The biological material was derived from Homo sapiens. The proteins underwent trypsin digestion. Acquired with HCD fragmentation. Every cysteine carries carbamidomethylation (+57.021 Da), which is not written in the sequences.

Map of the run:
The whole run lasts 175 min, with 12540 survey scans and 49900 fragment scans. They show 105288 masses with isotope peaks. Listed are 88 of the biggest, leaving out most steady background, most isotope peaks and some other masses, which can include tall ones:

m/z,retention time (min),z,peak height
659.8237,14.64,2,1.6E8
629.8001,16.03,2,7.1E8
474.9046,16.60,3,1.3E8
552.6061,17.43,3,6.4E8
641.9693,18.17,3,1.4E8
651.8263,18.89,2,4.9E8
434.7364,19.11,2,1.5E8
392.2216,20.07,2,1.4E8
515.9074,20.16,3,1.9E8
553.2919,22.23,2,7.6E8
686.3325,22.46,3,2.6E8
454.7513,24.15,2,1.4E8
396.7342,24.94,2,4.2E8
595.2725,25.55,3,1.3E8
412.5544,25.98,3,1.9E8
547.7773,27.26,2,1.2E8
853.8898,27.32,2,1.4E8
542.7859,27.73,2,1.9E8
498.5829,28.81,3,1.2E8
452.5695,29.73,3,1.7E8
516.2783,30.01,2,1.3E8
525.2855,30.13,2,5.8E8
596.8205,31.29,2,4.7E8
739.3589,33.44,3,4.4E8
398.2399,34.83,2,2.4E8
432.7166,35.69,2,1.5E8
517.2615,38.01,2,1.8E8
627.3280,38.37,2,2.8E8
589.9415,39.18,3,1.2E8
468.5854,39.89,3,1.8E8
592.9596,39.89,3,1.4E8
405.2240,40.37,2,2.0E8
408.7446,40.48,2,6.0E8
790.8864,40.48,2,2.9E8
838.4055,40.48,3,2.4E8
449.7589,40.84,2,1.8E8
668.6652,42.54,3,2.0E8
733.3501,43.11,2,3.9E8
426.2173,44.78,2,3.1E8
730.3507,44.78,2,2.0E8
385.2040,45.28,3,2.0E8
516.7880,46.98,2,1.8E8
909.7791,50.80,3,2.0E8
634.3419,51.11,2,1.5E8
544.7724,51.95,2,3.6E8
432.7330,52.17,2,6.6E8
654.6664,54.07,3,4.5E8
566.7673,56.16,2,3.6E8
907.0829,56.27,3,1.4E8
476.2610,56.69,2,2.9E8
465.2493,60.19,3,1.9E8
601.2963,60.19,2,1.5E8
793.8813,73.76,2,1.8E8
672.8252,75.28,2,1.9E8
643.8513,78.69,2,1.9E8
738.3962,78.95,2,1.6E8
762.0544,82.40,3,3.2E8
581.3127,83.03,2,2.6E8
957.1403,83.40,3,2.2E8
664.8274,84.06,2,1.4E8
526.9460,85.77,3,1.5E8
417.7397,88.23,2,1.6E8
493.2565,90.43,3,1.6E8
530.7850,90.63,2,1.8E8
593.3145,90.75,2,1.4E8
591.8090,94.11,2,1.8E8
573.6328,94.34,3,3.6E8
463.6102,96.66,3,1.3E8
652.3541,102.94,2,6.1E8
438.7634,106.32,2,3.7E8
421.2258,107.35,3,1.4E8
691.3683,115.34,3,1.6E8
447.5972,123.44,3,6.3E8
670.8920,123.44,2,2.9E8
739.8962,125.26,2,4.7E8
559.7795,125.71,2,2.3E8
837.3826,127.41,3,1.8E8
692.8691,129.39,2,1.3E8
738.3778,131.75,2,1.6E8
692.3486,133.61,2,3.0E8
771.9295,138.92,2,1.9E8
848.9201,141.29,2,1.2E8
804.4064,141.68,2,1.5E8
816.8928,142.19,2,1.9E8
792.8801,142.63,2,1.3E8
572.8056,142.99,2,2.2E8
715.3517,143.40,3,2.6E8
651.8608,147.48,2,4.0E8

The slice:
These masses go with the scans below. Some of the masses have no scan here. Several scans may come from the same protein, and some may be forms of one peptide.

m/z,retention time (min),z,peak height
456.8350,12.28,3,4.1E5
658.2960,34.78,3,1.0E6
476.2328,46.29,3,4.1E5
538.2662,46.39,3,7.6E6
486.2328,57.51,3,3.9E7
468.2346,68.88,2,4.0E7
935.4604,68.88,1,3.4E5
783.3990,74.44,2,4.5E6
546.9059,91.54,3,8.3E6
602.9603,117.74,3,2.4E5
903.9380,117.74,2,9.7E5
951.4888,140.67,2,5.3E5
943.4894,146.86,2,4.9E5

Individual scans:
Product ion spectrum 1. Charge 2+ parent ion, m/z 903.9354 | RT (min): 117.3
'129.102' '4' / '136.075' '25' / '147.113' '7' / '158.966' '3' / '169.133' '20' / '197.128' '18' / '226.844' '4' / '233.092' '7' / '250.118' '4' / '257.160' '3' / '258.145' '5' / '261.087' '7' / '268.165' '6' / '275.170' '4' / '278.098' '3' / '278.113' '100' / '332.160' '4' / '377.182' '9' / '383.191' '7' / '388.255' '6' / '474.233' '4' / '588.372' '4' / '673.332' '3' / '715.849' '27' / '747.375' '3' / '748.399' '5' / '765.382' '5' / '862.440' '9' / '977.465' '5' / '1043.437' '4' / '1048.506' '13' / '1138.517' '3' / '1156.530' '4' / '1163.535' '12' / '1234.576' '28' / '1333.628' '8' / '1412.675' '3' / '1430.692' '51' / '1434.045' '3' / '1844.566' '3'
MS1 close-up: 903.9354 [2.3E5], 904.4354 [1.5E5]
Proposed sequence: YNVPVADADNCSLLQK
Conf.: 0.99
Source protein: Protein kinase C gamma type (PRKCG, P05129)
Peak assignments: 129.102: y1-H2O; 136.075: imm Y; 147.113: y1; 169.133: internal VP-CO; 197.128: internal VP; 250.118: a2; 257.160: y2-H2O; 258.145: y2-NH3; 261.087: b2-NH3; 268.165: internal PVA; 275.170: y2; 278.113: b2; 377.182: b3; 383.191: internal PVAD; 388.255: y3; 474.233: b4; 588.372: y5; 715.849: y13²⁺; 748.399: y6; 765.382: y14²⁺; 862.440: y7; 977.465: y8; 1048.506: y9; 1163.535: y10; 1234.576: y11; 1333.628: y12; 1412.675: y13-H2O; 1430.692: y13

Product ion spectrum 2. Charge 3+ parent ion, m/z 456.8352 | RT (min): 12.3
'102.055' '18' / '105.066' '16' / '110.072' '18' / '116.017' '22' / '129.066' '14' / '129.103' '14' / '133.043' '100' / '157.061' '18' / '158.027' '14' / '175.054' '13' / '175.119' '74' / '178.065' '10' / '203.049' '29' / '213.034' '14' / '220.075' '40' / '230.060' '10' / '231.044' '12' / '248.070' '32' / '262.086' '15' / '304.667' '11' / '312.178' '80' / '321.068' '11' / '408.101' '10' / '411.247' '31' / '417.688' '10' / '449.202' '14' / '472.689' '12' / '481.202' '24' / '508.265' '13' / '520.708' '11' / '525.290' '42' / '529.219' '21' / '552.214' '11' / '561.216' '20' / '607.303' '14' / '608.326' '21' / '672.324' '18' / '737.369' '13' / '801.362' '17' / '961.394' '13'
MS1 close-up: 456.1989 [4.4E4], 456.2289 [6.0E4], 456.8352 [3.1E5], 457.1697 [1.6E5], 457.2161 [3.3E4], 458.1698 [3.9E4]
Proposed sequence: CSCCEM[Oxidation]NVHR
Conf.: 0.99
Source protein: Protein kinase C gamma type (PRKCG, P05129)
Peak assignments: 102.055: imm E; 110.072: imm H; 133.043: a1; 175.119: y1; 220.075: a2; 230.060: b2-H2O; 248.070: b2; 262.086: internal M[Oxidation]N; 312.178: y2; 321.068: internal CC; 408.101: b3; 411.247: y3; 449.202: y7-CH4SO²⁺; 472.689: y7-NH3²⁺; 481.202: y7²⁺; 508.265: y4-NH3; 525.290: y4; 529.219: y8-CH4SO²⁺; 552.214: y8-H2O²⁺; 561.216: y8²⁺; 608.326: y5-CH4SO; 672.324: y5; 737.369: y6-CH4SO; 801.362: y6; 961.394: y7

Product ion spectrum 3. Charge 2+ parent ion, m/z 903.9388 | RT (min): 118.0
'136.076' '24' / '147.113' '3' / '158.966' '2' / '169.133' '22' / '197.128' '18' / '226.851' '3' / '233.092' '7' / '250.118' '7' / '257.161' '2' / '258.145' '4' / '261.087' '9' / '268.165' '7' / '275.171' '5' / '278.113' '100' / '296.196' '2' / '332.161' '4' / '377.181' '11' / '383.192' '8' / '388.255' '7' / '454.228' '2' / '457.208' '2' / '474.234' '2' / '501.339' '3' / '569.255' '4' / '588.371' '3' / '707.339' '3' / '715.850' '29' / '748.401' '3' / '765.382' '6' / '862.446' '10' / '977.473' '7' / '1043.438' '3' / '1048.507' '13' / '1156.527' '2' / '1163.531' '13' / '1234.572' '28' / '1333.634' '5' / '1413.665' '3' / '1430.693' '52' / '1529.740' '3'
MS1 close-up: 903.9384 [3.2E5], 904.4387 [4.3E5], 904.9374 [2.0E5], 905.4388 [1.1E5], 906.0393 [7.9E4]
Same precursor as scan 1. The peaks in common include scan 1's y8, y9, y10, y11, y12, y13, y13²⁺ and y14²⁺.
Proposed sequence: YNVPVADADNCSLLQK
Conf.: 0.99
Source protein: Protein kinase C gamma type (PRKCG, P05129)
Peak assignments: 136.076: imm Y; 147.113: y1; 169.133: internal VP-CO; 197.128: internal VP; 250.118: a2; 257.161: y2-H2O; 258.145: y2-NH3; 261.087: b2-NH3; 268.165: internal PVA; 275.171: y2; 278.113: b2; 296.196: internal VPV; 377.181: b3; 383.192: internal PVAD; 388.255: y3; 454.228: internal PVADA; 457.208: b4-NH3; 474.234: b4; 501.339: y4; 569.255: internal PVADAD; 588.371: y5; 707.339: y13-NH3²⁺; 715.850: y13²⁺; 748.401: y6; 765.382: y14²⁺; 862.446: y7; 977.473: y8; 1048.507: y9; 1163.531: y10; 1234.572: y11; 1333.634: y12; 1413.665: y13-NH3; 1430.693: y13

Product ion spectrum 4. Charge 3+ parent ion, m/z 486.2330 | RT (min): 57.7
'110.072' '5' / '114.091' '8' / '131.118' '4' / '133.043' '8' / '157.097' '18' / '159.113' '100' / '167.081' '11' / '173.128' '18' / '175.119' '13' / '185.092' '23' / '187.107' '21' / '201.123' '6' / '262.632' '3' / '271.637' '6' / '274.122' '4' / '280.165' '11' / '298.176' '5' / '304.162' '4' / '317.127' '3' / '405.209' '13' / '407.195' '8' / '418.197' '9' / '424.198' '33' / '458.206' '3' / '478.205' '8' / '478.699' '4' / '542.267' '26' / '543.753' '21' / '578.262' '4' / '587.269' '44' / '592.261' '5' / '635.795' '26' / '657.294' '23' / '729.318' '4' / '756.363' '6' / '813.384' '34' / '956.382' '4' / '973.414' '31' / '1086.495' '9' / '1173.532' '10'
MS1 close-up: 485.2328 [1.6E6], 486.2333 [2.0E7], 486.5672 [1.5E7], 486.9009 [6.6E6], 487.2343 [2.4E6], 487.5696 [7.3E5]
Proposed sequence: SVPSLCGVDHTER
Conf.: 0.99
Source protein: Protein kinase C gamma type (PRKCG, P05129)
Peak assignments: 110.072: imm H; 133.043: imm C(cam); 157.097: internal GV; 159.113: a2; 167.081: internal PS-H2O; 173.128: internal SL-CO; 175.119: y1; 185.092: internal PS; 187.107: b2; 201.123: internal SL; 262.632: y4-H2O²⁺; 271.637: y4²⁺; 274.122: internal LC; 280.165: internal PSL-H2O; 298.176: internal PSL; 304.162: y2; 317.127: internal CGV; 405.209: y3; 407.195: y7²⁺; 424.198: y11³⁺; 458.206: internal PSLC; 478.205: y8-H2O²⁺; 478.699: y8-NH3²⁺; 542.267: y4; 543.753: y9²⁺; 578.262: y10-H2O²⁺; 587.269: y10²⁺; 635.795: y11²⁺; 657.294: y5; 756.363: y6; 813.384: y7; 956.382: y8-NH3; 973.414: y8; 1086.495: y9; 1173.532: y10

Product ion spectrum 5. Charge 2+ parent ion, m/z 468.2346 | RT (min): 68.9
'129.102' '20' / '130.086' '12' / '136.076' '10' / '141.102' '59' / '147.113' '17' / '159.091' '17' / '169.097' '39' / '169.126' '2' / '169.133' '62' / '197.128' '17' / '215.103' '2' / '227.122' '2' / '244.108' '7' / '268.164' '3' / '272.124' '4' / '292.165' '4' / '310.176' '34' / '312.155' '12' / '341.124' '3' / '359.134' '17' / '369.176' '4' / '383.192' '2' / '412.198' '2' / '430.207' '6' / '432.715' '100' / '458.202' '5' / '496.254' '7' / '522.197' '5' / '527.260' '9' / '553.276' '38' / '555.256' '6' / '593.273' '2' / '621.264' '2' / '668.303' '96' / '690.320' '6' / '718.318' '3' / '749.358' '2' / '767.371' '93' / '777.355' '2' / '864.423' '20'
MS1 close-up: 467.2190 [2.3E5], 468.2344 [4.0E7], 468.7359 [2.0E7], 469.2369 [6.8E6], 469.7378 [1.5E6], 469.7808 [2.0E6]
Proposed sequence: APVDGWYK
Conf.: 0.99
Source protein: Protein kinase C gamma type (PRKCG, P05129)
Peak assignments: 129.102: y1-H2O; 130.086: y1-NH3; 136.076: imm Y; 141.102: a2; 147.113: y1; 159.091: imm W; 169.097: b2; 169.133: internal PV-CO; 197.128: internal PV; 215.103: internal VD; 244.108: internal GW; 268.164: b3; 272.124: internal VDG; 292.165: y2-H2O; 310.176: y2; 312.155: internal PVD; 359.134: internal DGW; 369.176: internal PVDG; 383.192: b4; 432.715: y7²⁺; 458.202: internal VDGW; 496.254: y3; 522.197: internal DGWY; 553.276: y4; 555.256: internal PVDGW; 668.303: y5; 718.318: internal PVDGWY; 749.358: y6-H2O; 767.371: y6; 864.423: y7

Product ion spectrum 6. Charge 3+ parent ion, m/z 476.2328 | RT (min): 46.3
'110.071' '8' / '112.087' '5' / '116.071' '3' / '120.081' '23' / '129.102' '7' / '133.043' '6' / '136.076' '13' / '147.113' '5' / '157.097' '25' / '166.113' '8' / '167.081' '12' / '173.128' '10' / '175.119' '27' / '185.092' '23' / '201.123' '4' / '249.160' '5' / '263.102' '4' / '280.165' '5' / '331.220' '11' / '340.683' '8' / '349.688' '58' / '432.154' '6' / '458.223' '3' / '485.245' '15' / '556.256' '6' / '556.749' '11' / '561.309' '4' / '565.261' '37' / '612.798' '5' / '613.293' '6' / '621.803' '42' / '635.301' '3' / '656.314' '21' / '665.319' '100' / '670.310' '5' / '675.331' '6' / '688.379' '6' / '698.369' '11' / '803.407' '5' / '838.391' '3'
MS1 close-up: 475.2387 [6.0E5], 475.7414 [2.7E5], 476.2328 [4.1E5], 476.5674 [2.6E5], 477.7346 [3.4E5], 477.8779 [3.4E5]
Proposed sequence: PSLCGVDHTERR
Conf.: 0.99
Source protein: Protein kinase C gamma type (PRKCG, P05129)
Peak assignments: 110.071: imm H; 112.087: imm R-NH3; 133.043: imm C(cam); 157.097: a2; 166.113: y2²⁺; 167.081: b2-H2O; 173.128: internal SL-CO; 175.119: y1; 185.092: b2; 201.123: internal SL; 280.165: b3-H2O; 331.220: y2; 340.683: y5-H2O²⁺; 349.688: y5²⁺; 432.154: internal CGVD; 485.245: y8²⁺; 556.256: y9-H2O²⁺; 556.749: y9-NH3²⁺; 561.309: y4; 565.261: y9²⁺; 612.798: y10-H2O²⁺; 613.293: y10-NH3²⁺; 621.803: y10²⁺; 656.314: y11-H2O²⁺; 665.319: y11²⁺; 698.369: y5

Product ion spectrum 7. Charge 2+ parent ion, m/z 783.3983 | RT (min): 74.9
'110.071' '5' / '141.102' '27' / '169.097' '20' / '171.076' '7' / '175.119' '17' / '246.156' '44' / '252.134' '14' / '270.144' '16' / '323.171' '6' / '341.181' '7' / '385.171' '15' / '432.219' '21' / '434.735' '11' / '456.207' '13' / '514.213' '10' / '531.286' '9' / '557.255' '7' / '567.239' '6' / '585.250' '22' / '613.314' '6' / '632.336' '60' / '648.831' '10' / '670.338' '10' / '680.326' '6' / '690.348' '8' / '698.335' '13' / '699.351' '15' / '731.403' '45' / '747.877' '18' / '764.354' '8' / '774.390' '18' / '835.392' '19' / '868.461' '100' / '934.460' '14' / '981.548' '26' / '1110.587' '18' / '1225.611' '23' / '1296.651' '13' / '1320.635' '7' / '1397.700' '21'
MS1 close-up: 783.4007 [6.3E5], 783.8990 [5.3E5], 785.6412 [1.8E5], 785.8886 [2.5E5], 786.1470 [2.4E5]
Proposed sequence: APTADEIHVTVGEAR
Conf.: 0.99
Source protein: Protein kinase C gamma type (PRKCG, P05129)
Peak assignments: 110.071: imm H; 141.102: a2; 169.097: b2; 175.119: y1; 246.156: y2; 252.134: b3-H2O; 270.144: b3; 323.171: b4-H2O; 341.181: b4; 385.171: internal PTAD; 432.219: y4; 434.735: y8²⁺; 456.207: b5; 514.213: internal PTADE; 531.286: y5; 557.255: a6; 567.239: b6-H2O; 585.250: b6; 613.314: y11²⁺; 632.336: y6; 648.831: y12²⁺; 670.338: a7; 680.326: b7-H2O; 690.348: y13-H2O²⁺; 698.335: b7; 699.351: y13²⁺; 731.403: y7; 747.877: y14²⁺; 774.390: precursor-H2O²⁺; 835.392: b8; 868.461: y8; 934.460: b9; 981.548: y9; 1110.587: y10; 1225.611: y11; 1296.651: y12; 1320.635: b13; 1397.700: y13

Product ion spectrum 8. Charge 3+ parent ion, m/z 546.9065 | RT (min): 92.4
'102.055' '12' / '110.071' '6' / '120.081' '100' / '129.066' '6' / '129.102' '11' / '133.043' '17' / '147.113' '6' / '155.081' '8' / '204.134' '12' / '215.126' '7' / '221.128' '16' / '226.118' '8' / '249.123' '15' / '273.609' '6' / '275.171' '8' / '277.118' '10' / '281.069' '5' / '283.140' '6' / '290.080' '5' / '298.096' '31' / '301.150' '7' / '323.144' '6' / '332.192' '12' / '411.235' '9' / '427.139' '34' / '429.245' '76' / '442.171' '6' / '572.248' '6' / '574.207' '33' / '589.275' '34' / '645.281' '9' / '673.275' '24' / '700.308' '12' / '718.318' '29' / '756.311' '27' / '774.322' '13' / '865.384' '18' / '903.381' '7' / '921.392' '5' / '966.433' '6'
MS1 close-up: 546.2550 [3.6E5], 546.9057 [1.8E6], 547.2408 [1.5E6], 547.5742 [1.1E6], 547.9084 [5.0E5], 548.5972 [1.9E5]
Proposed sequence: CHEFVTFECPGAGK
Conf.: 0.99
Source protein: Protein kinase C gamma type (PRKCG, P05129)
Peak assignments: 102.055: imm E; 110.071: imm H; 120.081: imm F; 129.066: internal GA; 129.102: y1-H2O; 133.043: a1; 147.113: y1; 155.081: internal PG; 204.134: y2; 215.126: y5²⁺; 221.128: internal TF-CO; 226.118: internal PGA; 249.123: internal TF; 275.171: y3; 277.118: internal EF; 283.140: internal PGAG; 290.080: internal EC; 298.096: b2; 332.192: y4; 427.139: b3; 429.245: y5; 572.248: y6-NH3; 574.207: b4; 589.275: y6; 645.281: a5; 673.275: b5; 700.308: y7-H2O; 718.318: y7; 756.311: b6-H2O; 774.322: b6; 865.384: y8; 903.381: b7-H2O; 921.392: b7; 966.433: y9

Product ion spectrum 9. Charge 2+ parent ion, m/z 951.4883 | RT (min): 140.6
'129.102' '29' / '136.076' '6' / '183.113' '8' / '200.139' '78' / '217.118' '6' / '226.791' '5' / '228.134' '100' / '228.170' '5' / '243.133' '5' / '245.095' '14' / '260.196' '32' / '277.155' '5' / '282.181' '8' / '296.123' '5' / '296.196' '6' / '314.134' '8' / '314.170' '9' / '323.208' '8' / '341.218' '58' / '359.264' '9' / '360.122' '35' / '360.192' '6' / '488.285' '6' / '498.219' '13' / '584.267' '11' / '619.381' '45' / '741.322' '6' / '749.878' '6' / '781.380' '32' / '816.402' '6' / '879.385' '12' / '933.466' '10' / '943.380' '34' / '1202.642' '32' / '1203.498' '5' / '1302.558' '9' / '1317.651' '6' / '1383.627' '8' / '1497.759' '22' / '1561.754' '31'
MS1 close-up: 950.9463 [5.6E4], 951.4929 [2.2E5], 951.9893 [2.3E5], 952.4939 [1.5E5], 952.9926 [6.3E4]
Proposed sequence: NLIPM[Oxidation]DPNGLSDPYVKL
Conf.: 0.65
Not ruled out: NLIP[Oxidation]MDPNGLSDPYVKL (0.25)
The site of the modification is ambiguous.
Source protein: Protein kinase C gamma type (PRKCG, P05129) (or a close relative)
Peak assignments (top candidate): 136.076: imm Y; 200.139: a2; 228.134: b2; 228.170: internal VK; 245.095: internal PM[Oxidation]; 260.196: y2; 323.208: b3-H2O; 341.218: b3; 359.264: y3; 360.122: internal PM[Oxidation]D; 360.192: internal PYV; 488.285: internal PYVK; 584.267: internal PNGLSD; 619.381: y5; 781.380: y14²⁺; 1202.642: y11; 1497.759: y14-CH4SO; 1561.754: y14

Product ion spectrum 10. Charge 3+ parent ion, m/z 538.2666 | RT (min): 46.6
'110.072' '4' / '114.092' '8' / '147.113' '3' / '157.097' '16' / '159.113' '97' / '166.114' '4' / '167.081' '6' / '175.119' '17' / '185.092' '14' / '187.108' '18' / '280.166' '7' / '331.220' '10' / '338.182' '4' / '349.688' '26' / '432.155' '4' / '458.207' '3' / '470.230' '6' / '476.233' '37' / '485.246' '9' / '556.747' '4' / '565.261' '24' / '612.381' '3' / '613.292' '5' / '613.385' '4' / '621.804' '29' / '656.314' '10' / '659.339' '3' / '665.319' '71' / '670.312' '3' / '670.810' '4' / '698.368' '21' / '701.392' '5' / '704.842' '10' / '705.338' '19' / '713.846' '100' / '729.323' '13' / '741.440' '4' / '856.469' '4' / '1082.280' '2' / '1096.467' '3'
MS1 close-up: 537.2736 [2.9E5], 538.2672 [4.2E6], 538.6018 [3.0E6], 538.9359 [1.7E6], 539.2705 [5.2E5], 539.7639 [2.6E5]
Relative to scan 4, this peptide measures about 156.10 Da heavier. Shared peaks include scan 4's b2 and y1. Shifted by that mass, divided by the ion's charge: that scan's y4 to 698.368 (y5 here), y4²⁺ to 349.688 (y5²⁺ here), y7²⁺ to 485.246 (y8²⁺ here), y9²⁺ to 621.804 (y10²⁺ here), y10²⁺ to 665.319 (y11²⁺ here).
Proposed sequence: SVPSLCGVDHTERR
Conf.: 0.99
Source protein: Protein kinase C gamma type (PRKCG, P05129)
Peak assignments: 110.072: imm H; 157.097: internal GV; 159.113: a2; 166.114: y2²⁺; 167.081: internal PS-H2O; 175.119: y1; 185.092: internal PS; 187.108: b2; 331.220: y2; 349.688: y5²⁺; 432.155: internal CGVD; 458.207: internal PSLC; 476.233: y12³⁺; 485.246: y8²⁺; 556.747: y9-NH3²⁺; 565.261: y9²⁺; 613.292: y10-NH3²⁺; 621.804: y10²⁺; 656.314: y11-H2O²⁺; 665.319: y11²⁺; 698.368: y5; 704.842: y12-H2O²⁺; 705.338: y12-NH3²⁺; 713.846: y12²⁺

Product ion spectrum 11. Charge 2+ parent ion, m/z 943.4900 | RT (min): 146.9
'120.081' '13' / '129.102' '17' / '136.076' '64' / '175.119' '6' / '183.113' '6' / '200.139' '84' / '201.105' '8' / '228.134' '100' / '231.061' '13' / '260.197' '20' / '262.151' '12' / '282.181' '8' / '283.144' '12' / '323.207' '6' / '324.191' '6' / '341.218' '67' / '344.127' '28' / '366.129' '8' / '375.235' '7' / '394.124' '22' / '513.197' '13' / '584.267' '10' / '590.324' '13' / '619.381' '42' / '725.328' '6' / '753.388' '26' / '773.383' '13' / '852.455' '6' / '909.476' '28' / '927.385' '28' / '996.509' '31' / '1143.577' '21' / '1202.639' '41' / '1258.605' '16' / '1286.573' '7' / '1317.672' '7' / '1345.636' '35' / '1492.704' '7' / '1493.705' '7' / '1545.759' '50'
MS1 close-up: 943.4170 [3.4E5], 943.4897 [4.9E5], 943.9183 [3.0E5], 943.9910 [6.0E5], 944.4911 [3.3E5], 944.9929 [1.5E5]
Proposed sequence: NLIPMDPNGLSDPYVKL
Conf.: 0.90
Source protein: Protein kinase C gamma type (PRKCG, P05129) (or a close relative)
Peak assignments: 136.076: imm Y; 200.139: a2; 228.134: b2; 260.197: y2; 323.207: b3-H2O; 324.191: b3-NH3; 341.218: b3; 344.127: internal PMD; 584.267: internal PNGLSD; 619.381: y5; 773.383: y14²⁺; 1202.639: y11; 1317.672: y12; 1545.759: y14

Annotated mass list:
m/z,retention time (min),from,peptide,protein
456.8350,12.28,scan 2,CSCCEM[Oxidation]NVHR,PRKCG
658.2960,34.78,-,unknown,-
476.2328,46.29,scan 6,PSLCGVDHTERR,PRKCG
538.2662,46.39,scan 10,SVPSLCGVDHTERR,PRKCG
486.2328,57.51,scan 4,SVPSLCGVDHTER,PRKCG
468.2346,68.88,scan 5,APVDGWYK,PRKCG
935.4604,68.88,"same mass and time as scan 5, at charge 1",APVDGWYK,PRKCG
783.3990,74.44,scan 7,APTADEIHVTVGEAR,PRKCG
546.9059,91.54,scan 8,CHEFVTFECPGAGK,PRKCG
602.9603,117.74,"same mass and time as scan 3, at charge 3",YNVPVADADNCSLLQK,PRKCG
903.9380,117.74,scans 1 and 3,YNVPVADADNCSLLQK,PRKCG
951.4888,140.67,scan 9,NLIPM[Oxidation]DPNGLSDPYVKL (site uncertain),PRKCG (or a close relative)
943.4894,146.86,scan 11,NLIPMDPNGLSDPYVKL,PRKCG (or a close relative)

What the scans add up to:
- Scans 1, 2, 3, 4, 5, 6, 7, 8, 9, 10 and 11: 9 peptides of Protein kinase C gamma type (PRKCG, P05129). These scans cover residues 77-90, 131-140, 145-158, 167-198, 269-276 and 286-301 of its 697 residues. 1 of the peptides could also come from a close relative.